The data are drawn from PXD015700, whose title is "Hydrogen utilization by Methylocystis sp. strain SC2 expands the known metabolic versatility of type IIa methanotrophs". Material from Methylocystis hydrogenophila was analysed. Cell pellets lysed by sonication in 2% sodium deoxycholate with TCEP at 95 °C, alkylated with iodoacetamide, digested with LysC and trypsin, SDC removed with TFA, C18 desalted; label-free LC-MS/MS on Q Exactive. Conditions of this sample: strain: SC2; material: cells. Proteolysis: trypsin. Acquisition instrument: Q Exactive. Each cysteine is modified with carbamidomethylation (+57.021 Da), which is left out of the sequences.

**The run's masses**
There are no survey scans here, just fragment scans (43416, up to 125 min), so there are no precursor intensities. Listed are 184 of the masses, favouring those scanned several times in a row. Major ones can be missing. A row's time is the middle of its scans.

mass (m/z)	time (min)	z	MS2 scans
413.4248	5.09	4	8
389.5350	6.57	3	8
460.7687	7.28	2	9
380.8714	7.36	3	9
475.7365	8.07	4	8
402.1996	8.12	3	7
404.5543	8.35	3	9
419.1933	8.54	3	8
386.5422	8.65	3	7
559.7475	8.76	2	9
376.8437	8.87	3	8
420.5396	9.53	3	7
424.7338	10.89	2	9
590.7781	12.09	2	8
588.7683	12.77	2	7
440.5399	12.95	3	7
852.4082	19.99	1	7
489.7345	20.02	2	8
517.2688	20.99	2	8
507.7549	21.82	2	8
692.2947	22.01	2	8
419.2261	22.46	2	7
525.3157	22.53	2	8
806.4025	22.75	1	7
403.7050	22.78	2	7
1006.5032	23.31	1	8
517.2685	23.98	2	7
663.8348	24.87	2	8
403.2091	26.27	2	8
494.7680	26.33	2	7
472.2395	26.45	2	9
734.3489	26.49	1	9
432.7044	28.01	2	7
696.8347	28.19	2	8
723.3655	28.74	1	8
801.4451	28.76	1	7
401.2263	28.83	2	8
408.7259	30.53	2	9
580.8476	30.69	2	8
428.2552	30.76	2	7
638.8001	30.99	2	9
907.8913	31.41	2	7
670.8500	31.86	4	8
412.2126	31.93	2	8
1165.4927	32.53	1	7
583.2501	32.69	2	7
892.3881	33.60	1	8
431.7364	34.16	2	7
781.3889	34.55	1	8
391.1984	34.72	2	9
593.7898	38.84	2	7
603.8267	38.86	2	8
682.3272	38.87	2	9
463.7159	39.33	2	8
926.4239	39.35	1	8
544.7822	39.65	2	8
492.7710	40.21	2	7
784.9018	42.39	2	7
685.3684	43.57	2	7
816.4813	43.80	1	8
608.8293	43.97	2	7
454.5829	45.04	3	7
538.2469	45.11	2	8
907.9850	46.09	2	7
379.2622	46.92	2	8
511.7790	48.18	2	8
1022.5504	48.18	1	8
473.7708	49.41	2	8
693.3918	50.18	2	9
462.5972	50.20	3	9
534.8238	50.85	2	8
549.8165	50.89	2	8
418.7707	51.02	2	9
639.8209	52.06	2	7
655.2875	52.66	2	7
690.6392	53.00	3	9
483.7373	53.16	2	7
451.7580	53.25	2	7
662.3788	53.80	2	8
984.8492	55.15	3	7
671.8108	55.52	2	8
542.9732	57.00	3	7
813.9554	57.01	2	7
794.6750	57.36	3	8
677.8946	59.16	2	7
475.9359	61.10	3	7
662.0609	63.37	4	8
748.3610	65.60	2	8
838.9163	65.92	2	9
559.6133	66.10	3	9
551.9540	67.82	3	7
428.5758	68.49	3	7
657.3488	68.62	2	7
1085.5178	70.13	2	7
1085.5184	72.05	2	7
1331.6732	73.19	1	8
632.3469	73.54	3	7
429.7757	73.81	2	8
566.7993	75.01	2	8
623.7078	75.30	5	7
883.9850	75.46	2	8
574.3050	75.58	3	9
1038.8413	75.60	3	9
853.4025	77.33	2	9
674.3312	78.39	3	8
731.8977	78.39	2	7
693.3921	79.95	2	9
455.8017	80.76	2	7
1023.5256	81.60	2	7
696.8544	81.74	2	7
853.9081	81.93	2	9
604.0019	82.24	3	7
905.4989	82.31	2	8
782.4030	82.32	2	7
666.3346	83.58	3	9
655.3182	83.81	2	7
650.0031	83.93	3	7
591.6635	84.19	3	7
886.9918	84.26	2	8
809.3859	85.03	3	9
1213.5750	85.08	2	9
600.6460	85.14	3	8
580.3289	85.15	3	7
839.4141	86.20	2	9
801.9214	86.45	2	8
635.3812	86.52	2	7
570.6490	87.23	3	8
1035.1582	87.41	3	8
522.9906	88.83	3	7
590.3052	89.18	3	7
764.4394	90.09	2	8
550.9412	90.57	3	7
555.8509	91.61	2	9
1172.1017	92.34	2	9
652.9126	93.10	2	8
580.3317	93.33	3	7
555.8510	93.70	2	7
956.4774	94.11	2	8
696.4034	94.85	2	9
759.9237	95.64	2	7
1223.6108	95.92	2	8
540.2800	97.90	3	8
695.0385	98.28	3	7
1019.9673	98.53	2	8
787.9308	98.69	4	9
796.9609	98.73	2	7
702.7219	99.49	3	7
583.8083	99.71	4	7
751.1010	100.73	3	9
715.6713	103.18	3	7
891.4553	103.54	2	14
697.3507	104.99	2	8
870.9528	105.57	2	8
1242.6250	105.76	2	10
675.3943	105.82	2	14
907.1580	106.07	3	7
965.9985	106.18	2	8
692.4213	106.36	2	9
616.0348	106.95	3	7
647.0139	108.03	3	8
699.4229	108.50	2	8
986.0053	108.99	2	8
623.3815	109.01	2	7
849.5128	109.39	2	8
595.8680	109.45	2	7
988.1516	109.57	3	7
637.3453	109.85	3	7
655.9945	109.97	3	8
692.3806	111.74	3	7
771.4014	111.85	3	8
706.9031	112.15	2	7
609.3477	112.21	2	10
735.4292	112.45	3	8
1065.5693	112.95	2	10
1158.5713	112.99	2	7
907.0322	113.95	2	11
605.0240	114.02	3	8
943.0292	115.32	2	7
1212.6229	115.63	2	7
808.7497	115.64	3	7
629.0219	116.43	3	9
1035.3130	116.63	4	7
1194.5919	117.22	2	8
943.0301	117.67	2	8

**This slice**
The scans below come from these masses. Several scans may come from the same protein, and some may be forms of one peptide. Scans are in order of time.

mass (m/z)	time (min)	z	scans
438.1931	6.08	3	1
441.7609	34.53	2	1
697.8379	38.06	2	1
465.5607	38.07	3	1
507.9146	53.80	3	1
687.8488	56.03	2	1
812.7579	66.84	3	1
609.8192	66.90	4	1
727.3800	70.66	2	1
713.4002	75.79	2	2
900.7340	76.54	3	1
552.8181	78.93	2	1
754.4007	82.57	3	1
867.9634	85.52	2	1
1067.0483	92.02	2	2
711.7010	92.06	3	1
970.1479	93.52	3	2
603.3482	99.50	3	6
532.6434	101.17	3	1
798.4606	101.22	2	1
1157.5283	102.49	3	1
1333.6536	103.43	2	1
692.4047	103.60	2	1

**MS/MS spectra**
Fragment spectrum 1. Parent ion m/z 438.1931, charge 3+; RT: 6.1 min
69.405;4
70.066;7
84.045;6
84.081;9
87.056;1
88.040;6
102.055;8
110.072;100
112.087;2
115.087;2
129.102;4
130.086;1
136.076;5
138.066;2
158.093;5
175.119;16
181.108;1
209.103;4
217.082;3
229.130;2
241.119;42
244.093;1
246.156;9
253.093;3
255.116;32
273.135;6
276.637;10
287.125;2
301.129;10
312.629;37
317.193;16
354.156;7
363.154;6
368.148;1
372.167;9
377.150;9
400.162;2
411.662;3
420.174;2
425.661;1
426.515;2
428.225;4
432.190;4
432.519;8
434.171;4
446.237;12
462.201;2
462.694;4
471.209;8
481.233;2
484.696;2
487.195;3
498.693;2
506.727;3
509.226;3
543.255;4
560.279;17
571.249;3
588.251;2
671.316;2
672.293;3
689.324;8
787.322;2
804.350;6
Plausible peptides:
1. HYAHDENEAAR, very high, 99%
Source protein: Phosphoribulokinase (EHO51_00045, A0A3G8M0X5, Methylocystis rosea)
Ion assignments: imm E-H2O = 84.045; imm N = 87.056; imm D = 88.040; imm E = 102.055; imm H = 110.072; imm R-NH3 = 112.087; imm Y = 136.076; y1-NH3+ = 158.093; y1+ = 175.119; int AH-CO = 181.108; int AH = 209.103; y2-NH3+ = 229.130; int EN = 244.093; y2+ = 246.156; int HD = 253.093; b4++ = 255.116; a2+ = 273.135; b2+ = 301.129; b5++ = 312.629; y3+ = 317.193; b3-H2O+ = 354.156; b6-H2O++ = 368.148; b3+ = 372.167; b6++ = 377.150; b7-NH3++ = 425.661; y4-H2O+ = 428.225; parent-H2O+++ = 432.190; parent-NH3+++ = 432.519; b7++ = 434.171; y4+ = 446.237; y8-H2O++ = 462.201; y8-NH3++ = 462.694; y8++ = 471.209; a4+ = 481.233; int YAHD = 487.195; b8++ = 498.693; y9++ = 506.727; b4+ = 509.226; y5-NH3+ = 543.255; y5+ = 560.279; y10++ = 588.251; y6-H2O+ = 671.316; y6-NH3+ = 672.293; y6+ = 689.324; y7-NH3+ = 787.322; y7+ = 804.350

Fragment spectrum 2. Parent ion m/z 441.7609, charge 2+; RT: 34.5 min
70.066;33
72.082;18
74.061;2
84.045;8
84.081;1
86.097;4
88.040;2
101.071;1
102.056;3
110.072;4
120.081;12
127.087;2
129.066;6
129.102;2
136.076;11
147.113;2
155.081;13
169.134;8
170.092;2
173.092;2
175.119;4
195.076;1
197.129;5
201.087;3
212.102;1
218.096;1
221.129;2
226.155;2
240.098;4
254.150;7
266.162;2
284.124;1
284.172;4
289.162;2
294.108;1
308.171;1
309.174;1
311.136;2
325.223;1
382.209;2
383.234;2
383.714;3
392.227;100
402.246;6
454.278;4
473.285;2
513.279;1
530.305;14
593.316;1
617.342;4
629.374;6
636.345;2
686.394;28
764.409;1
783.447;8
Plausible peptides:
1. VPGVQINR, very high, 99%
Source protein: Acetyl-CoA C-acetyltransferase (F7D13_13290, A0ABX6EJQ7, Methylocystis rosea)
Ion assignments: imm P = 70.066; imm V = 72.082; imm Q-NH3 = 84.045; imm L/I = 86.097; imm Q = 101.071; int PG-CO = 127.087; int PG = 155.081; a2+ = 169.134; y1+ = 175.119; b2+ = 197.129; a3+ = 226.155; b3+ = 254.150; y2+ = 289.162; int PGVQ = 382.209; y7-NH3++ = 383.714; y7++ = 392.227; y3+ = 402.246; y4-NH3+ = 513.279; y4+ = 530.305; y5+ = 629.374; y6+ = 686.394; y7+ = 783.447

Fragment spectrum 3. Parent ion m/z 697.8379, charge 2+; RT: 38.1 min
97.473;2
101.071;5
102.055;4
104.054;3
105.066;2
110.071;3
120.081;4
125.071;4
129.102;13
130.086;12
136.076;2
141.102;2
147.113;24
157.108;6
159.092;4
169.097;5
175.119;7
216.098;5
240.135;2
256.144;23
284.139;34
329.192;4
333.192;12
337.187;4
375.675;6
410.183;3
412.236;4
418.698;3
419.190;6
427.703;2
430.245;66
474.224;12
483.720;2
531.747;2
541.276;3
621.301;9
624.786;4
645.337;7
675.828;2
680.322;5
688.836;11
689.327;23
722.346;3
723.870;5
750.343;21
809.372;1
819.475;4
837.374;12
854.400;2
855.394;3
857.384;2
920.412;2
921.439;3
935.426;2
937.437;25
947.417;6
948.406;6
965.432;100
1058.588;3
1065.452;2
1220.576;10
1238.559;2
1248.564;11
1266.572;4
Plausible peptides:
1. RTSEFESQPWK, very high, 99%
Source protein: DUF4189 domain-containing protein (F7D13_04540, A0ABX6EP43, Methylocystis rosea)
Ion assignments: imm Q = 101.071; imm E = 102.055; imm F = 120.081; y1-H2O+ = 129.102; y1-NH3+ = 130.086; y1+ = 147.113; imm W = 159.092; int SQ = 216.098; int PW-CO = 256.144; int PW = 284.139; y2+ = 333.192; b6++ = 375.675; b7-H2O++ = 410.183; y3-H2O+ = 412.236; b7++ = 419.190; y3+ = 430.245; b9++ = 531.747; y4-NH3+ = 541.276; b5+ = 621.301; b10++ = 624.786; y5+ = 645.337; parent-H2O++ = 688.836; parent-NH3++ = 689.327; a6+ = 722.346; b6+ = 750.343; b7+ = 837.374; y7+ = 921.439; a8+ = 937.437; b8-H2O+ = 947.417; b8-NH3+ = 948.406; b8+ = 965.432; a10+ = 1220.576; y10+ = 1238.559; b10+ = 1248.564

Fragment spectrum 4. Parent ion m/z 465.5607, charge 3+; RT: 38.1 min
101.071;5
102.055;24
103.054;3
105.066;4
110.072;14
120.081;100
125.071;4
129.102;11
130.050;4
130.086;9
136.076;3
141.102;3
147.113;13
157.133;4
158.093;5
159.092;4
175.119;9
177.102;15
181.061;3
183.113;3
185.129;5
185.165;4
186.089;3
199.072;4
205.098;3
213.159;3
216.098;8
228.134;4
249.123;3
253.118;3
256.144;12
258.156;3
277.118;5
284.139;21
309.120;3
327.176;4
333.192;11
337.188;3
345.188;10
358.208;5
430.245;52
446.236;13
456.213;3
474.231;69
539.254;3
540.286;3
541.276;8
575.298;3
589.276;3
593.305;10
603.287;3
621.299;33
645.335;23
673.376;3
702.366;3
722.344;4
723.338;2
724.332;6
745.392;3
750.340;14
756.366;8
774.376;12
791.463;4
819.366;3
Same neutral mass as scan 3, at another charge and at about the same time. The peaks in common include that scan's b5+, b6+, y1+, y2+, y3+ and y5+.
Plausible peptides:
1. RTSEFESQPWK, very high, 99%
Source protein: DUF4189 domain-containing protein (F7D13_04540, A0ABX6EP43, Methylocystis rosea)
Ion assignments: imm Q = 101.071; imm E = 102.055; imm F = 120.081; y1-H2O+ = 129.102; y1-NH3+ = 130.086; y1+ = 147.113; imm W = 159.092; int SQ = 216.098; int EF-CO = 249.123; int PW-CO = 256.144; b2+ = 258.156; int EF = 277.118; int PW = 284.139; b3-H2O+ = 327.176; y2+ = 333.192; b3+ = 345.188; y3+ = 430.245; a4+ = 446.236; b4+ = 474.231; y4-NH3+ = 541.276; a5+ = 593.305; b5-H2O+ = 603.287; b5+ = 621.299; y5+ = 645.335; a6+ = 722.344; b6+ = 750.340; y6-H2O+ = 756.366; y6+ = 774.376; b7-H2O+ = 819.366

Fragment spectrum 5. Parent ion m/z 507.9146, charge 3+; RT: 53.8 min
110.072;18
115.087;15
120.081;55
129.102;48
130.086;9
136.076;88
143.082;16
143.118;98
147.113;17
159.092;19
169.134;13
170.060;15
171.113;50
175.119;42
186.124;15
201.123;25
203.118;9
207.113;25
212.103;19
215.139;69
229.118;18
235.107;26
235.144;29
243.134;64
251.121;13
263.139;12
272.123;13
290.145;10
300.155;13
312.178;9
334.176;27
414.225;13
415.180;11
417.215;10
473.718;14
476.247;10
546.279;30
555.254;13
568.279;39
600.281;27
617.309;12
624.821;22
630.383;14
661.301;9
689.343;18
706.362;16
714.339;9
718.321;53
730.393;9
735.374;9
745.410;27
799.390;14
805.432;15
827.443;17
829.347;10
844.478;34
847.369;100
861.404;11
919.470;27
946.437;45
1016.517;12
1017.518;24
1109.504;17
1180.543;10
Plausible peptides:
1. IEVAYVEGDSFHR, very high, 99%
Source protein: Phosphoribulokinase (EHO51_00045, A0A3G8M0X5, Methylocystis rosea)
Ion assignments: imm H = 110.072; imm F = 120.081; imm Y = 136.076; int VA-CO = 143.118; int VA = 171.113; y1+ = 175.119; int EV-CO = 201.123; int AY-CO = 207.113; a2+ = 215.139; int EV = 229.118; int AY = 235.107; int YV-CO = 235.144; b2+ = 243.134; int YV = 263.139; int EVA = 300.155; y2+ = 312.178; int VAY = 334.176; y7-H2O++ = 415.180; y8++ = 473.718; y4+ = 546.279; y9++ = 555.254; y5+ = 661.301; y6+ = 718.321; y7-H2O+ = 829.347; y7+ = 847.369; y8+ = 946.437; y9+ = 1109.504; y10+ = 1180.543

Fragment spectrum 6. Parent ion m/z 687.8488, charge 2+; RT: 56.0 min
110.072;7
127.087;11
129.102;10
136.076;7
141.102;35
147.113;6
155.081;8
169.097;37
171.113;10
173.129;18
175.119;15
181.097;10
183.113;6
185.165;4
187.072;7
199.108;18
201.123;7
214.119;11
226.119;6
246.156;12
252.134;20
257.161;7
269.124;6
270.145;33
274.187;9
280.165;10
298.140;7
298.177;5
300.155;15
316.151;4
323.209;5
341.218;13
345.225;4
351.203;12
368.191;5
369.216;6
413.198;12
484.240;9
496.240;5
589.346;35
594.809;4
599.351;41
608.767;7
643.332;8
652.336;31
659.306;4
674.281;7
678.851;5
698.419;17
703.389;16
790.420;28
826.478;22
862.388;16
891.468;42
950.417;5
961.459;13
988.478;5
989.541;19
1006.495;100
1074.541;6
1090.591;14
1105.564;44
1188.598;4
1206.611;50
Plausible peptides:
1. APTVDTSNPFVAR, high, 90%
Source protein: Phosphoribulokinase (EHO51_00045, A0A3G8M0X5, Methylocystis rosea)
Ion assignments: a2+ = 141.102; b2+ = 169.097; int VA = 171.113; int TV-CO = 173.129; y1+ = 175.119; int PT-H2O = 181.097; int TV-H2O = 183.113; int PT = 199.108; int TV = 201.123; y2+ = 246.156; b3-H2O+ = 252.134; b3+ = 270.145; int PTV-H2O = 280.165; int TVD-H2O = 298.140; int PTV = 298.177; int TVD = 316.151; a4+ = 341.218; y3+ = 345.225; b4-H2O+ = 351.203; b4+ = 369.216; b5+ = 484.240; y5+ = 589.346; y11-H2O++ = 594.809; y12-H2O++ = 643.332; y12++ = 652.336; parent-H2O++ = 678.851; y6+ = 703.389; y7+ = 790.420; y8+ = 891.468; y9-H2O+ = 988.478; y9+ = 1006.495; y10+ = 1105.564; y11-H2O+ = 1188.598; y11+ = 1206.611

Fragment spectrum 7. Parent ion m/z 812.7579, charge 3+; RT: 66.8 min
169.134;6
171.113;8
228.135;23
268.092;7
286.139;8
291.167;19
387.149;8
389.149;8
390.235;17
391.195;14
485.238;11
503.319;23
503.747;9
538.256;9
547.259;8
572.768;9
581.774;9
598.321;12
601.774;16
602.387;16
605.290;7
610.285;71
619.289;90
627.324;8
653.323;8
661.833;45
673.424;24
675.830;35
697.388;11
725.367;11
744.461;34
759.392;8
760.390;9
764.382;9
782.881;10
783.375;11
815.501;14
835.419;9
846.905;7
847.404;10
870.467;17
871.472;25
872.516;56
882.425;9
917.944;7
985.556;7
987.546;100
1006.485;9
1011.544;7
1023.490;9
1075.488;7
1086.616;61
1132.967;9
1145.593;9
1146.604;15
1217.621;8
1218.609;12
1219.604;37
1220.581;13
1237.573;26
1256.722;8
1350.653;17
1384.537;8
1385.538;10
Plausible peptides:
1. LNYVHHAGNSSGIVDGAAAVLVGSK, very high, 99%
Source protein: Acetyl-CoA C-acetyltransferase (F7D13_13290, A0ABX6EJQ7, Methylocystis rosea)
Ion assignments: int GI = 171.113; b2+ = 228.135; y3+ = 291.167; y4+ = 390.235; b3+ = 391.195; y5+ = 503.319; b9++ = 503.747; b10-H2O++ = 538.256; b10++ = 547.259; b11-H2O++ = 581.774; y6+ = 602.387; b12-H2O++ = 610.285; b12++ = 619.289; b5+ = 627.324; y7+ = 673.424; b13++ = 675.830; b14++ = 725.367; y8+ = 744.461; b6+ = 764.382; b15++ = 782.881; b15++ M+1 = 783.375; y9+ = 815.501; b7+ = 835.419; b17++ = 846.905; b17++ M+1 = 847.404; y10+ = 872.516; b18++ = 882.425; b19++ = 917.944; y11+ = 987.546; b9+ = 1006.485; y12+ = 1086.616; b12+ = 1237.573; y14+ = 1256.722; b13+ = 1350.653

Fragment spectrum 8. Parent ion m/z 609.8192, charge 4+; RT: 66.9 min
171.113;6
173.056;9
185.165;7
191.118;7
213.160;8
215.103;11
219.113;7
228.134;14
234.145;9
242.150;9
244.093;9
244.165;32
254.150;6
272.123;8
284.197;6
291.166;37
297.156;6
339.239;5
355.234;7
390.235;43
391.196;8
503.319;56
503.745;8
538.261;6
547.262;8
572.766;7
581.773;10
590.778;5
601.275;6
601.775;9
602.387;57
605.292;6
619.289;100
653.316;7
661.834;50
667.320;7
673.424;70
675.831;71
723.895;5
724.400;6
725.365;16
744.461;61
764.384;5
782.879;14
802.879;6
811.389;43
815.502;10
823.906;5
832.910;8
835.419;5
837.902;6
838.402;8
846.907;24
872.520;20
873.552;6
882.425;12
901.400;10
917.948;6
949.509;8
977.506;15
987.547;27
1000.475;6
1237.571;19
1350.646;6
Same neutral mass as scan 7, in a different charge state and at about the same time. Recurring here: scan 7's y4+, y5+, y6+, y7+, y8+, y9+, y10+ and y11+.
Plausible peptides:
1. LNYVHHAGNSSGIVDGAAAVLVGSK, very high, 99%
Source protein: Acetyl-CoA C-acetyltransferase (F7D13_13290, A0ABX6EJQ7, Methylocystis rosea)
Ion assignments: int GI = 171.113; int DG = 173.056; int IV-CO = 185.165; int IV = 213.160; int VD = 215.103; b2+ = 228.134; y2+ = 234.145; int AAV = 242.150; int DGA = 244.093; int VDG = 272.123; int AVL = 284.197; y3+ = 291.166; int AAVL = 355.234; y4+ = 390.235; b3+ = 391.196; y5+ = 503.319; b9++ = 503.745; b10-H2O++ = 538.261; b10++ = 547.262; b11-H2O++ = 581.773; b11++ = 590.778; y6+ = 602.387; b12++ = 619.289; b13-NH3++ = 667.320; y7+ = 673.424; b13++ = 675.831; b14++ = 725.365; y8+ = 744.461; b6+ = 764.384; b15++ = 782.879; b16-NH3++ = 802.879; b16++ = 811.389; y9+ = 815.502; b7+ = 835.419; b17-H2O++ = 837.902; b17-NH3++ = 838.402; b17++ = 846.907; y10+ = 872.520; b18++ = 882.425; b19++ = 917.948; y11+ = 987.547; b12+ = 1237.571; b13+ = 1350.646

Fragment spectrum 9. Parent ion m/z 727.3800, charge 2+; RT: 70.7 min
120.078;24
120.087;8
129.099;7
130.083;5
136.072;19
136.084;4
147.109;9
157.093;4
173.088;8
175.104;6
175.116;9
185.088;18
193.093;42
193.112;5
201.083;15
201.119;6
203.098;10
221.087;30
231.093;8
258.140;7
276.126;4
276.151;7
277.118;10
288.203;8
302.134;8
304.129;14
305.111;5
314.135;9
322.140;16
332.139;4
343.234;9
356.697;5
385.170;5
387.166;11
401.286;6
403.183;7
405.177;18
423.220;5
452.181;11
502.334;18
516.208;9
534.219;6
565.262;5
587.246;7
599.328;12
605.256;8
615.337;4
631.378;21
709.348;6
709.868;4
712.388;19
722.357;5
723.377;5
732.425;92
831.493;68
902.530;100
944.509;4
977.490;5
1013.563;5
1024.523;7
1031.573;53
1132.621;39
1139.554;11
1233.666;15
Plausible peptides:
1. GYTTEAVTETILR, very high, 99%
Source protein: Phosphoribulokinase (EHO51_00045, A0A3G8M0X5, Methylocystis rosea)
Ion assignments: y2+ = 288.203; int TEA = 302.134; b3-H2O+ = 304.129; b3+ = 322.140; y3+ = 401.286; int TTEA = 403.183; b4-H2O+ = 405.177; y4+ = 502.334; b5-H2O+ = 534.219; b6-H2O+ = 605.256; y5+ = 631.378; y6+ = 732.425; y7+ = 831.493; y8+ = 902.530; y9-H2O+ = 1013.563; y9+ = 1031.573; y10+ = 1132.621; y11+ = 1233.666

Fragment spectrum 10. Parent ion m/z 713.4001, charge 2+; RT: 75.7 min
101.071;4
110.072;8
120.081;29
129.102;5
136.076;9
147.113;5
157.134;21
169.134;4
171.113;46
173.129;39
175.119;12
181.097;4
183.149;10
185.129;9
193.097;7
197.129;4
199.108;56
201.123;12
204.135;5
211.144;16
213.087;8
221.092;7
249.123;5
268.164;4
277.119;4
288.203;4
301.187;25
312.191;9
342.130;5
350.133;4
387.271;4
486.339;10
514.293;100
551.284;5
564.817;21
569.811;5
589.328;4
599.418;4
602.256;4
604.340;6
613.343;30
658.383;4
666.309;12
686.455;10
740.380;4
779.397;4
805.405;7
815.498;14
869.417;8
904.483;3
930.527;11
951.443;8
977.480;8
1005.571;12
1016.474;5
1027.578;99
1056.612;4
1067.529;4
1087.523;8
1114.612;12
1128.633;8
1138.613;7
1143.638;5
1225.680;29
Plausible peptides:
1. SIPTPDESIVVIR, very high, 99%
Source protein: Phosphoribulokinase (EHO51_00045, A0A3G8M0X5, Methylocystis rosea)
Ion assignments: int PT-CO = 171.113; a2+ = 173.129; y1+ = 175.119; int PT-H2O = 181.097; int IP-CO = 183.149; int PT = 199.108; b2+ = 201.123; int IP = 211.144; int PD = 213.087; y2+ = 288.203; int IPT = 312.191; int PDE = 342.130; y3+ = 387.271; y4+ = 486.339; y9++ = 514.293; y10++ = 564.817; y5+ = 599.418; y11-H2O++ = 604.340; y11++ = 613.343; y6+ = 686.455; y7+ = 815.498; y8+ = 930.527; y9+ = 1027.578; y10+ = 1128.633; y11+ = 1225.680

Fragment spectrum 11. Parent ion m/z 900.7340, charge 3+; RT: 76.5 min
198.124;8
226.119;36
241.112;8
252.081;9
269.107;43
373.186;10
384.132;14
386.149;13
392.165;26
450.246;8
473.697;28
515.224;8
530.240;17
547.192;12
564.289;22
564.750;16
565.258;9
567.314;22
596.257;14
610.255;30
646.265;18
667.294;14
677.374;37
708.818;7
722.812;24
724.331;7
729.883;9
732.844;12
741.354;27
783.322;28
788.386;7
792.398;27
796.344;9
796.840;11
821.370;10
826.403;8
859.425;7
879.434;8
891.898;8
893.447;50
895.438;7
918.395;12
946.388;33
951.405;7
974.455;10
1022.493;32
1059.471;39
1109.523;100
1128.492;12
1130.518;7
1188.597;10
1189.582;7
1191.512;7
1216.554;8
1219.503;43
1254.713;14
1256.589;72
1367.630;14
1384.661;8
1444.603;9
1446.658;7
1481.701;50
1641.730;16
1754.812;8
Plausible peptides:
1. MHDYVHYICPQFSETDINFQR, very high, 99%
Source protein: Phosphoribulokinase (EHO51_00045, A0A3G8M0X5, Methylocystis rosea)
Ion assignments: int PQ-CO = 198.124; int PQ = 226.119; a2+ = 241.112; b2+ = 269.107; int PQF = 373.186; b3+ = 384.132; int CPQ = 386.149; b6++ = 392.165; y3+ = 450.246; b7++ = 473.697; int HDYV = 515.224; b8++ = 530.240; b4+ = 547.192; y4+ = 564.289; b9++ = 610.255; b5+ = 646.265; y5+ = 677.374; b11++ = 722.812; y12-NH3++ = 732.844; y12++ = 741.354; b6+ = 783.322; y6+ = 792.398; b12++ = 796.344; b12++ M+1 = 796.840; y13++ = 821.370; y7+ = 893.447; a7+ = 918.395; b7+ = 946.388; y8+ = 1022.493; b8+ = 1059.471; y9+ = 1109.523; a9+ = 1191.512; y19++ = 1216.554; b9+ = 1219.503; y10+ = 1256.589; y11-NH3+ = 1367.630; b11+ = 1444.603; y12+ = 1481.701; y13+ = 1641.730; y14+ = 1754.812

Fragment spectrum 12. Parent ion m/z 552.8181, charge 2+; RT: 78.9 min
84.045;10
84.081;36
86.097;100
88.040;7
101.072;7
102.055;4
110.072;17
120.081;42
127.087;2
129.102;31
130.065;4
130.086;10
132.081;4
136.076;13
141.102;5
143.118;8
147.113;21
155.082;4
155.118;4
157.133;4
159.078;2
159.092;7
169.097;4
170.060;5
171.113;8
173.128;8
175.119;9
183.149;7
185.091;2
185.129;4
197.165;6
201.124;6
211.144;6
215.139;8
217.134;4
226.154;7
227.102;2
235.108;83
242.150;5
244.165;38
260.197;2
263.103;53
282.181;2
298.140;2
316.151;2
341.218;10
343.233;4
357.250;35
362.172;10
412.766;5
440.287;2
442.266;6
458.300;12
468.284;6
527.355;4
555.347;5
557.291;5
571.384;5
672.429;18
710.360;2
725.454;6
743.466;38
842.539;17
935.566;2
Plausible peptides:
1. DFVATLTPLK, very high, 99%
Source protein: Uncharacterized protein (EHO51_02710, A0A3G8M171, Methylocystis rosea)
Ion assignments: imm K-NH3 = 84.081; imm L/I = 86.097; a1+ = 88.040; imm F = 120.081; y1-H2O+ = 129.102; y1-NH3+ = 130.086; int VA-CO = 143.118; y1+ = 147.113; int VA = 171.113; int PL-CO = 183.149; int PL = 211.144; int TL = 215.139; a2+ = 235.108; y2+ = 260.197; b2+ = 263.103; y3+ = 357.250; b3+ = 362.172; y8-H2O++ = 412.766; y4-H2O+ = 440.287; y4+ = 458.300; y5+ = 571.384; y6+ = 672.429; y7-H2O+ = 725.454; y7+ = 743.466; y8+ = 842.539

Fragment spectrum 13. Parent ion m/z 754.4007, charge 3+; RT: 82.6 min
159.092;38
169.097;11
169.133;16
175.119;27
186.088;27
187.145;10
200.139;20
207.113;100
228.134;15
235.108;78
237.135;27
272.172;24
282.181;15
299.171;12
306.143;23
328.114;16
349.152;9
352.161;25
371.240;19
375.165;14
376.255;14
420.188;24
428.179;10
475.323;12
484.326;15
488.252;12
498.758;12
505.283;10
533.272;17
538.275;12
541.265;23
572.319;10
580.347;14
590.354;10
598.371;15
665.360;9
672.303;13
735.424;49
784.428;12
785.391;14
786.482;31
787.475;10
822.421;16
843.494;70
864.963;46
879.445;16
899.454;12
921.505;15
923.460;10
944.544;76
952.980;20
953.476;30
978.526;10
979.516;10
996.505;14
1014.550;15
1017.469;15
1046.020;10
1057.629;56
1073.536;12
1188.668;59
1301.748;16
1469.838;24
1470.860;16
Plausible peptides:
1. AYANIGSDPALMLTGPVDVTKK, very high, 99%
Source protein: Acetyl-CoA C-acetyltransferase (F7D13_13290, A0ABX6EJQ7, Methylocystis rosea)
Ion assignments: int PA = 169.097; int AN = 186.088; int NI-CO = 200.139; a2+ = 207.113; int NI = 228.134; b2+ = 235.108; int PAL = 282.181; int ANI = 299.171; b3+ = 306.143; int YAN = 349.152; y3+ = 376.255; b4+ = 420.188; y4+ = 475.323; b5+ = 533.272; y5+ = 590.354; y14++ = 735.424; y15-NH3++ = 784.428; y8+ = 843.494; y17++ = 864.963; y18++ = 921.505; y9+ = 944.544; y19++ = 978.526; y10+ = 1057.629; b11+ = 1073.536; y11+ = 1188.668; y12+ = 1301.748; y14+ = 1469.838

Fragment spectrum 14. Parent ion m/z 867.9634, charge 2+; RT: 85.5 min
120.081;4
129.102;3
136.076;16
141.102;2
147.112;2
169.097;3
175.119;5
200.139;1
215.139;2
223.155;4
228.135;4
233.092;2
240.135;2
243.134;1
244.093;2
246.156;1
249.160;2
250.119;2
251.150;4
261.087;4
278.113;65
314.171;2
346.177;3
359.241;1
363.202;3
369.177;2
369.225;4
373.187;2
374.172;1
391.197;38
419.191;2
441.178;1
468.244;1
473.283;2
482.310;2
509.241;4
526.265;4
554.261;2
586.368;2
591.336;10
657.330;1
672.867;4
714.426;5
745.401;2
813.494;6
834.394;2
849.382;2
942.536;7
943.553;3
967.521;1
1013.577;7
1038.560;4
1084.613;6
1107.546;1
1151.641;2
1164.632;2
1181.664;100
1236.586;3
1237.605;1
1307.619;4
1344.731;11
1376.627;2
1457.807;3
Plausible peptides:
1. YNLYPAAEVQLNLAR, very high, 99%
Source protein: Efflux pump membrane transporter (F7D13_01670, A0ABX6ED44, Methylocystis rosea)
Ion assignments: imm Y = 136.076; int PA-CO = 141.102; int PA = 169.097; y1+ = 175.119; int NL-CO = 200.139; int NL = 228.135; int PAA = 240.135; y2+ = 246.156; a2+ = 250.119; b2-NH3+ = 261.087; b2+ = 278.113; y3+ = 359.241; a3+ = 363.202; int PAAE = 369.177; b3-H2O+ = 373.187; b3-NH3+ = 374.172; b3+ = 391.197; int PAAEV = 468.244; y4+ = 473.283; a4+ = 526.265; b4+ = 554.261; y5+ = 586.368; y11++ = 591.336; y12++ = 672.867; y6+ = 714.426; y7+ = 813.494; y8+ = 942.536; y9+ = 1013.577; y10+ = 1084.613; y11-NH3+ = 1164.632; y11+ = 1181.664; y12+ = 1344.731; y13+ = 1457.807

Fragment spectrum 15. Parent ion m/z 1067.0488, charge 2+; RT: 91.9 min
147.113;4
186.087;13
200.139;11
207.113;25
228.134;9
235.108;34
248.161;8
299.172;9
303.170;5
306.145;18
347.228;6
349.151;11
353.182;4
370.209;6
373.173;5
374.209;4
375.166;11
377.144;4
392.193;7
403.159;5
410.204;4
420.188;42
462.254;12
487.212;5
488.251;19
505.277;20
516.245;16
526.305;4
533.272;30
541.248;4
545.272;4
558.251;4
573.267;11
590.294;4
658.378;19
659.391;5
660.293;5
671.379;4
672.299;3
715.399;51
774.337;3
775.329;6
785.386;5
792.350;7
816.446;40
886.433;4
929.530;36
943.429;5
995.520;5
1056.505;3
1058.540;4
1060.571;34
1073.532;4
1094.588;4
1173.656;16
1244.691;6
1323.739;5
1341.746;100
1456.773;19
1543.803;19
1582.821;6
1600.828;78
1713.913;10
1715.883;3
Relative to scan 13, this peptide measures about 128.10 Da lighter. Recurring here: that scan's b2+, b3+, b4+, b5+ and b11+. Moved by the same mass: scan 13's y3+ to 248.161 (y2+ here), y4+ to 347.228 (y3+ here), y5+ to 462.254 (y4+ here), y8+ to 715.399 (y7+ here), y9+ to 816.446 (y8+ here).
Plausible peptides:
1. AYANIGSDPALMLTGPVDVTK, very high, 99%
Source protein: Acetyl-CoA C-acetyltransferase (F7D13_13290, A0ABX6EJQ7, Methylocystis rosea)
Ion assignments: y1+ = 147.113; int AN = 186.087; int NI-CO = 200.139; a2+ = 207.113; int NI = 228.134; b2+ = 235.108; y2+ = 248.161; int ANI = 299.172; b3+ = 306.145; y3+ = 347.228; int YAN = 349.151; int IGSD = 373.173; a4+ = 392.193; b4-NH3+ = 403.159; b4+ = 420.188; y4+ = 462.254; a5+ = 505.277; b5-NH3+ = 516.245; int PALML = 526.305; b5+ = 533.272; b6-NH3+ = 573.267; b6+ = 590.294; y6+ = 658.378; b7-NH3+ = 660.293; y13++ = 671.379; y7+ = 715.399; b8-H2O+ = 774.337; b8-NH3+ = 775.329; b8+ = 792.350; y8+ = 816.446; y9+ = 929.530; b11-NH3+ = 1056.505; parent-NH3++ = 1058.540; y10+ = 1060.571; b11+ = 1073.532; y11+ = 1173.656; y12+ = 1244.691; y13-H2O+ = 1323.739; y13+ = 1341.746; y14+ = 1456.773; y15+ = 1543.803; y16-H2O+ = 1582.821; y16+ = 1600.828; y17+ = 1713.913

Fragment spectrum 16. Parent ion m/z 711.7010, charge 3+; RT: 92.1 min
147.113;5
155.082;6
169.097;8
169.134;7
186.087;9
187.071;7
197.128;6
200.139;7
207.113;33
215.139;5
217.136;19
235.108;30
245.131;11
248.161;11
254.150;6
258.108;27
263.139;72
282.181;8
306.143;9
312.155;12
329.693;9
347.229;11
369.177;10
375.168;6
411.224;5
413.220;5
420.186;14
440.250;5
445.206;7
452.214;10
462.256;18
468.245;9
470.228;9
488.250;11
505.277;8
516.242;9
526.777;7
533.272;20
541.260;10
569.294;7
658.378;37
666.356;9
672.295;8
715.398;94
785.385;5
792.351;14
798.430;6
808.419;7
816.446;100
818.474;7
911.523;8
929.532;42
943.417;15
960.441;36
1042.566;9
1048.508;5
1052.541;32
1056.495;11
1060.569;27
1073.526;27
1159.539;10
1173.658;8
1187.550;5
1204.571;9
The same neutral mass as scan 15, in a different charge state and at about the same time. Shared peaks include that scan's y3+, y4+, y6+, y7+, y8+, y9+, y10+ and y11+.
Plausible peptides:
1. AYANIGSDPALMLTGPVDVTK, very high, 99%
Source protein: Acetyl-CoA C-acetyltransferase (F7D13_13290, A0ABX6EJQ7, Methylocystis rosea)
Ion assignments: y1+ = 147.113; int GP = 155.082; int PA = 169.097; int PV-CO = 169.134; int AN = 186.087; int PV = 197.128; a2+ = 207.113; int LT = 215.139; int LM-CO = 217.136; b2+ = 235.108; int LM = 245.131; y2+ = 248.161; int GPV = 254.150; int PAL = 282.181; b3+ = 306.143; int PVD = 312.155; y6++ = 329.693; y3+ = 347.229; int GPVD = 369.177; int PVDV = 411.224; int PALM = 413.220; b4+ = 420.186; y4+ = 462.256; a5+ = 505.277; b5-NH3+ = 516.242; b5+ = 533.272; y6+ = 658.378; y7+ = 715.398; b8+ = 792.351; y8-H2O+ = 798.430; y8+ = 816.446; y9-H2O+ = 911.523; y9+ = 929.532; b10-NH3+ = 943.417; b10+ = 960.441; y10-H2O+ = 1042.566; b11-NH3+ = 1056.495; y10+ = 1060.569; b11+ = 1073.526; y11+ = 1173.658; b12-NH3+ = 1187.550; b12+ = 1204.571

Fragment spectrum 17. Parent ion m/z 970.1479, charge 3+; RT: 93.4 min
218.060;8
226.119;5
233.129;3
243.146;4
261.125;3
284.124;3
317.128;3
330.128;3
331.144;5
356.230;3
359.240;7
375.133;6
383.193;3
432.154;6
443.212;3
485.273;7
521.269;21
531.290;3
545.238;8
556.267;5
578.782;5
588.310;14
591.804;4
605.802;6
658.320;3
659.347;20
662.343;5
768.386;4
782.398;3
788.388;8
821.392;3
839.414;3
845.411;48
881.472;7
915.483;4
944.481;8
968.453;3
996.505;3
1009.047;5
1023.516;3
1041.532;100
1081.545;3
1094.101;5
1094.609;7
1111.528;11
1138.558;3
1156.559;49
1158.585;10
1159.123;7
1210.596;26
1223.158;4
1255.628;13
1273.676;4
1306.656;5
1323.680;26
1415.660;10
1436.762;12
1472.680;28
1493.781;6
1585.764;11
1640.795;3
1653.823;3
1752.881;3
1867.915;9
Plausible peptides:
1. NKLEGPEIDDVILGCVDPVGEAGGDIAR, very high, 99%
Source protein: Acetyl-CoA C-acetyltransferase (F7D13_13290, A0ABX6EJQ7, Methylocystis rosea)
Ion assignments: int GC = 218.060; b2-NH3+ = 226.119; b2+ = 243.146; int EGP = 284.124; int GCV = 317.128; int DDV = 330.128; int LGC = 331.144; b3+ = 356.230; y3+ = 359.240; int CVD = 375.133; int PVGE = 383.193; int GCVD = 432.154; int IDDV = 443.212; b4+ = 485.273; y11++ = 521.269; y5+ = 531.290; b10++ = 556.267; y12++ = 578.782; y6+ = 588.310; b11++ = 605.802; y7+ = 659.347; b12++ = 662.343; b7+ = 768.386; y8+ = 788.388; y9+ = 845.411; b8+ = 881.472; y10+ = 944.481; b9+ = 996.505; y11-H2O+ = 1023.516; y11+ = 1041.532; b10+ = 1111.528; y12-H2O+ = 1138.558; y12+ = 1156.559; b11+ = 1210.596; y13+ = 1255.628; b12-NH3+ = 1306.656; b12+ = 1323.680; y14+ = 1415.660; b13+ = 1436.762; y15+ = 1472.680; b14+ = 1493.781; y16+ = 1585.764; b15+ = 1653.823; b16+ = 1752.881; b17+ = 1867.915

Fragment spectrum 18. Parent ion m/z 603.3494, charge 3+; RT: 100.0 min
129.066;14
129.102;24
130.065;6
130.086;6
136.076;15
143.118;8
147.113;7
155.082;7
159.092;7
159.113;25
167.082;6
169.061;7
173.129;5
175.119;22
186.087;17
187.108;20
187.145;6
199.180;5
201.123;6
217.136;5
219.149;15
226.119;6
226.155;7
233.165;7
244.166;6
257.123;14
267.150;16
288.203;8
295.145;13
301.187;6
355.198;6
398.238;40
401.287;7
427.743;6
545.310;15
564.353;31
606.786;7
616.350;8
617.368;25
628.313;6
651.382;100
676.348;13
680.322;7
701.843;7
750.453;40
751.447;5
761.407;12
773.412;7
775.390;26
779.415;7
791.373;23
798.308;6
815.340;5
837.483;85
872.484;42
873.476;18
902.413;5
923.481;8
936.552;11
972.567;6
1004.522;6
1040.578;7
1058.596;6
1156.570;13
Plausible peptides: unidentified

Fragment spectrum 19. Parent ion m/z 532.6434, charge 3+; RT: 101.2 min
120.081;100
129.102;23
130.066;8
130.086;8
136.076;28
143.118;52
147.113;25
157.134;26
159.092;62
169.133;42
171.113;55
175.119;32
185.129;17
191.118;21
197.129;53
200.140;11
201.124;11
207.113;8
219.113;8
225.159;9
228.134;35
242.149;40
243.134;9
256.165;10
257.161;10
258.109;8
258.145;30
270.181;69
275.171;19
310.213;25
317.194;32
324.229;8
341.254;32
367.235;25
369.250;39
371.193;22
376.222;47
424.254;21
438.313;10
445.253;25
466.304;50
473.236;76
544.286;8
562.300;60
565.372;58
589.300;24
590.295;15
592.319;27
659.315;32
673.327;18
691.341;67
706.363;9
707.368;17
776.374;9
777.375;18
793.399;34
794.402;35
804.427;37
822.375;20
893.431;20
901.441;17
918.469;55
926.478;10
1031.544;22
Plausible peptides:
1. IGVVPVINLEWTQK, very high, 99%
Source protein: Phosphoribulokinase (EHO51_00045, A0A3G8M0X5, Methylocystis rosea)
Ion assignments: y1-H2O+ = 129.102; y1-NH3+ = 130.086; a2+ = 143.118; y1+ = 147.113; imm W = 159.092; int VP-CO = 169.133; b2+ = 171.113; int VP = 197.129; int IN-CO = 200.140; int IN = 228.134; int LE = 243.134; int GVV = 256.165; y2-H2O+ = 257.161; y2-NH3+ = 258.145; b3+ = 270.181; y2+ = 275.171; int PVI = 310.213; a4+ = 341.254; b4+ = 369.250; y3+ = 376.222; int PVIN = 424.254; b5+ = 466.304; y4-H2O+ = 544.286; y4+ = 562.300; b6+ = 565.372; y5-H2O+ = 673.327; y5+ = 691.341; y6+ = 804.427; y7-NH3+ = 901.441; y7+ = 918.469; y8+ = 1031.544

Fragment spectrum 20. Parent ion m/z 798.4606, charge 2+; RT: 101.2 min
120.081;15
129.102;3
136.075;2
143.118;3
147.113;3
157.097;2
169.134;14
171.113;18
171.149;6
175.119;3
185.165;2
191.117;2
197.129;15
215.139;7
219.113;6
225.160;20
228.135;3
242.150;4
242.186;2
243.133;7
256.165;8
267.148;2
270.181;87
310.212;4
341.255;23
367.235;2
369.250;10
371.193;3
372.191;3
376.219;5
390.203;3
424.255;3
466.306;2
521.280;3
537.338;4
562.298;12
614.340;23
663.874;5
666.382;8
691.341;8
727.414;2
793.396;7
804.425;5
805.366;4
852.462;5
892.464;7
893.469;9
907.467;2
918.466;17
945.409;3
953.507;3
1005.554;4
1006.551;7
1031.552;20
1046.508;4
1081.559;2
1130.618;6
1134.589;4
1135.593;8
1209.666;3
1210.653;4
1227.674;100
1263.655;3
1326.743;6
Same neutral mass as scan 19, in a different charge state and at about the same time. Recurring here: scan 19's b5+, y1+, y3+, y4+, y5+, y6+, y7+ and y8+.
Plausible peptides:
1. IGVVPVINLEWTQK, very high, 99%
Source protein: Phosphoribulokinase (EHO51_00045, A0A3G8M0X5, Methylocystis rosea)
Ion assignments: y1-H2O+ = 129.102; a2+ = 143.118; y1+ = 147.113; int GV = 157.097; int VP-CO = 169.134; b2+ = 171.113; int VP = 197.129; int LE-CO = 215.139; int IN = 228.135; a3+ = 242.186; int LE = 243.133; int GVV = 256.165; b3+ = 270.181; int PVI = 310.212; a4+ = 341.255; b4+ = 369.250; y3+ = 376.219; int PVIN = 424.255; b5+ = 466.306; int PVINL = 537.338; y4+ = 562.298; y10++ = 614.340; y11++ = 663.874; int PVINLE = 666.382; y5+ = 691.341; y6+ = 804.425; y7+ = 918.466; y8+ = 1031.552; y9+ = 1130.618; y10-H2O+ = 1209.666; y10-NH3+ = 1210.653; y10+ = 1227.674; y11+ = 1326.743

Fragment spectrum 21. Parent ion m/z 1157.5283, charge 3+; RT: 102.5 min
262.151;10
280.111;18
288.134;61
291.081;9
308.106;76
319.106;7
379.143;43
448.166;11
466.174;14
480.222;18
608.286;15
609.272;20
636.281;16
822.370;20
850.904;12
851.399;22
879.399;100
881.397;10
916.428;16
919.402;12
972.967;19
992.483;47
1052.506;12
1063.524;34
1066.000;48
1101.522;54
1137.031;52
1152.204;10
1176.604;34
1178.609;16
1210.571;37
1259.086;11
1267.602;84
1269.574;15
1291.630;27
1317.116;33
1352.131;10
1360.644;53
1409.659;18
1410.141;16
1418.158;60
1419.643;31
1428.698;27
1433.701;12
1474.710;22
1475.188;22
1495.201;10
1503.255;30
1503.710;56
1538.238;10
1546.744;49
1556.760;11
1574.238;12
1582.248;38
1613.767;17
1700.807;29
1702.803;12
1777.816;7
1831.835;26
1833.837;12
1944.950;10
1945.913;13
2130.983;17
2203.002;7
Plausible peptides:
1. FCASGLDSVNFAAGEIMSGQHDLAIGGGVESMSR, very high, 99%
Source protein: Acetyl-CoA C-acetyltransferase (F7D13_13290, A0ABX6EJQ7, Methylocystis rosea)
Ion assignments: y2+ = 262.151; a2+ = 280.111; b2+ = 308.106; int CAS = 319.106; b3+ = 379.143; b4-H2O+ = 448.166; b4+ = 466.174; y4+ = 480.222; a6+ = 608.286; y5+ = 609.272; b6+ = 636.281; y8+ = 822.370; y17++ = 850.904; y17++ M+1 = 851.399; y9+ = 879.399; y18++ = 916.428; b9-H2O+ = 919.402; y19++ = 972.967; y10+ = 992.483; y11+ = 1063.524; y21++ = 1066.000; y22++ = 1101.522; y23++ = 1137.031; y12+ = 1176.604; y24++ = 1210.571; y25-NH3++ = 1259.086; y25++ = 1267.602; b12+ = 1269.574; y13+ = 1291.630; y26++ = 1317.116; y27-NH3++ = 1352.131; y27++ = 1360.644; y28-NH3++ = 1409.659; y28++ = 1418.158; y14+ = 1428.698; y29++ = 1474.710; y31-NH3++ = 1538.238; y31++ = 1546.744; y15+ = 1556.760; y32++ = 1582.248; y16+ = 1613.767; y17+ = 1700.807; y18+ = 1831.835; y19+ = 1944.950; y21+ = 2130.983

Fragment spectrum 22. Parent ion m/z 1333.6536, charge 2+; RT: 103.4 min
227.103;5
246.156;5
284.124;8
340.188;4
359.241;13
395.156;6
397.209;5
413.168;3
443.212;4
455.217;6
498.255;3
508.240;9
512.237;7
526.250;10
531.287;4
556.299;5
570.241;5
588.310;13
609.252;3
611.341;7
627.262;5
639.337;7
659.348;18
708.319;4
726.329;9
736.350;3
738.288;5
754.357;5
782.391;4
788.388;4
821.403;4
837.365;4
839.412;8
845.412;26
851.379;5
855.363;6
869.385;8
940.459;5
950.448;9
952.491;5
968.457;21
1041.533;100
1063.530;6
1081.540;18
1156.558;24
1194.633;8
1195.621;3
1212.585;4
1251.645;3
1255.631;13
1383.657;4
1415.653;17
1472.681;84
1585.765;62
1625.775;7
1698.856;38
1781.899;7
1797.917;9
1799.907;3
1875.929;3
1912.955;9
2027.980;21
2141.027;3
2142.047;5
Compared with scan 17, the neutral mass is about 242.13 Da lighter. Recurring here: that scan's y8+, y9+, y11+, y12+, y13+, y14+, y15+ and y16+. Shifted by that mass: scan 17's b7+ to 526.250 (b5+ here), b8+ to 639.337 (b6+ here), b10+ to 869.385 (b8+ here), b11+ to 968.457 (b9+ here), b12+ to 1081.540 (b10+ here).
Plausible peptides:
1. LEGPEIDDVILGCVDPVGEAGGDIAR, very high, 99%
Source protein: Acetyl-CoA C-acetyltransferase (F7D13_13290, A0ABX6EJQ7, Methylocystis rosea)
Ion assignments: int PE = 227.103; y2+ = 246.156; int EGP = 284.124; int PEI = 340.188; y3+ = 359.241; b4+ = 397.209; int EGPE = 413.168; int IDDV = 443.212; int PEID = 455.217; a5+ = 498.255; b5-H2O+ = 508.240; b5+ = 526.250; y5+ = 531.287; int PEIDD = 570.241; y6+ = 588.310; a6+ = 611.341; b6+ = 639.337; y7+ = 659.348; b7-H2O+ = 736.350; b7+ = 754.357; y8+ = 788.388; y9+ = 845.412; b8-H2O+ = 851.379; b8+ = 869.385; a9+ = 940.459; b9-H2O+ = 950.448; b9+ = 968.457; y11+ = 1041.533; b10-H2O+ = 1063.530; b10+ = 1081.540; y12+ = 1156.558; b11+ = 1194.633; y24++ = 1212.585; b12+ = 1251.645; y13+ = 1255.631; y14+ = 1415.653; y15+ = 1472.681; y16+ = 1585.765; b15+ = 1625.775; y17+ = 1698.856; y18+ = 1797.917; y19+ = 1912.955; y20+ = 2027.980

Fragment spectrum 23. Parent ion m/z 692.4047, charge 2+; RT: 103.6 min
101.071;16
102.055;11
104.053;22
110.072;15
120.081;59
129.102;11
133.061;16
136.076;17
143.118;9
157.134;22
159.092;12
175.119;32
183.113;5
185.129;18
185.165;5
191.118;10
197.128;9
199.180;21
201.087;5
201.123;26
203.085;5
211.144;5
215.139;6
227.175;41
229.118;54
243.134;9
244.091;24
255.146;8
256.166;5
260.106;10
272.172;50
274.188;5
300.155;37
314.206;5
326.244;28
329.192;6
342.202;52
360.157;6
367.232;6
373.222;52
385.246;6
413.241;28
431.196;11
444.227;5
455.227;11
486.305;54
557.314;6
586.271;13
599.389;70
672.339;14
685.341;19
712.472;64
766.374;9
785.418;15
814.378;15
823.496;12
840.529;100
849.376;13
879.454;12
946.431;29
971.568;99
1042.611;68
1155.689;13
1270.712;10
Plausible peptides:
1. LDLAMQLILTPR, very high, 99%
Source protein: Phosphoribulokinase (EHO51_00045, A0A3G8M0X5, Methylocystis rosea)
Ion assignments: imm Q = 101.071; imm M = 104.053; int LA-CO = 157.134; y1+ = 175.119; int LA = 185.129; int LT-H2O = 197.128; int LI-CO = 199.180; a2+ = 201.123; int AM = 203.085; int LT = 215.139; int LI = 227.175; b2+ = 229.118; y2-NH3+ = 255.146; int MQ = 260.106; y2+ = 272.172; int DLA = 300.155; a3+ = 314.206; b3+ = 342.202; y3+ = 373.222; a4+ = 385.246; b4+ = 413.241; int DLAM = 431.196; int LAMQ = 444.227; y4+ = 486.305; y5+ = 599.389; b6+ = 672.339; y6+ = 712.472; b7+ = 785.418; y7-NH3+ = 823.496; y7+ = 840.529; y8+ = 971.568; y9+ = 1042.611; y10+ = 1155.689; y11+ = 1270.712

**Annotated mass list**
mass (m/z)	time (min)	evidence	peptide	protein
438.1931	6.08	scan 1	HYAHDENEAAR	Phosphoribulokinase (A0A3G8M0X5)
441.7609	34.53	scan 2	VPGVQINR	Acetyl-CoA C-acetyltransferase (A0ABX6EJQ7)
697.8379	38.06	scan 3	RTSEFESQPWK	DUF4189 domain-containing protein (A0ABX6EP43)
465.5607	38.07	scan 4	RTSEFESQPWK	DUF4189 domain-containing protein (A0ABX6EP43)
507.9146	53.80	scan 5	IEVAYVEGDSFHR	Phosphoribulokinase (A0A3G8M0X5)
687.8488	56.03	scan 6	APTVDTSNPFVAR	Phosphoribulokinase (A0A3G8M0X5)
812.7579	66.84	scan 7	LNYVHHAGNSSGIVDGAAAVLVGSK	Acetyl-CoA C-acetyltransferase (A0ABX6EJQ7)
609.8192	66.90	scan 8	LNYVHHAGNSSGIVDGAAAVLVGSK	Acetyl-CoA C-acetyltransferase (A0ABX6EJQ7)
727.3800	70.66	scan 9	GYTTEAVTETILR	Phosphoribulokinase (A0A3G8M0X5)
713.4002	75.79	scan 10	SIPTPDESIVVIR	Phosphoribulokinase (A0A3G8M0X5)
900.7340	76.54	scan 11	MHDYVHYICPQFSETDINFQR	Phosphoribulokinase (A0A3G8M0X5)
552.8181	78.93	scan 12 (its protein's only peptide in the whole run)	DFVATLTPLK	Uncharacterized protein (A0A3G8M171) (rests on one peptide)
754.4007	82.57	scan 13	AYANIGSDPALMLTGPVDVTKK	Acetyl-CoA C-acetyltransferase (A0ABX6EJQ7)
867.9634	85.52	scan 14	YNLYPAAEVQLNLAR	Efflux pump membrane transporter (A0ABX6ED44)
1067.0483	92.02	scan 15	AYANIGSDPALMLTGPVDVTK	Acetyl-CoA C-acetyltransferase (A0ABX6EJQ7)
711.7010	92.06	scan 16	AYANIGSDPALMLTGPVDVTK	Acetyl-CoA C-acetyltransferase (A0ABX6EJQ7)
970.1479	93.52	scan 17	NKLEGPEIDDVILGCVDPVGEAGGDIAR	Acetyl-CoA C-acetyltransferase (A0ABX6EJQ7)
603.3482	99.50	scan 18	unknown	-
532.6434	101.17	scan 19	IGVVPVINLEWTQK	Phosphoribulokinase (A0A3G8M0X5)
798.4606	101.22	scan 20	IGVVPVINLEWTQK	Phosphoribulokinase (A0A3G8M0X5)
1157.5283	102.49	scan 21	FCASGLDSVNFAAGEIMSGQHDLAIGGGVESMSR	Acetyl-CoA C-acetyltransferase (A0ABX6EJQ7)
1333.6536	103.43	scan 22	LEGPEIDDVILGCVDPVGEAGGDIAR	Acetyl-CoA C-acetyltransferase (A0ABX6EJQ7)
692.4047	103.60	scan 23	LDLAMQLILTPR	Phosphoribulokinase (A0A3G8M0X5)

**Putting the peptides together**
- Scans 1, 5, 6, 9, 10, 11, 19, 20 and 23: 8 peptides of Phosphoribulokinase (EHO51_00045, A0A3G8M0X5, Methylocystis rosea). These scans cover residues 34-46, 97-107, 152-165, 174-186, 188-234 and 268-279 of its 291 residues.
- Scans 2, 7, 8, 13, 15, 16, 17, 21 and 22: 7 peptides of Acetyl-CoA C-acetyltransferase (F7D13_13290, A0ABX6EJQ7, Methylocystis rosea). These scans cover residues 43-70, 82-123, 247-271 and 287-308 of its 402 residues.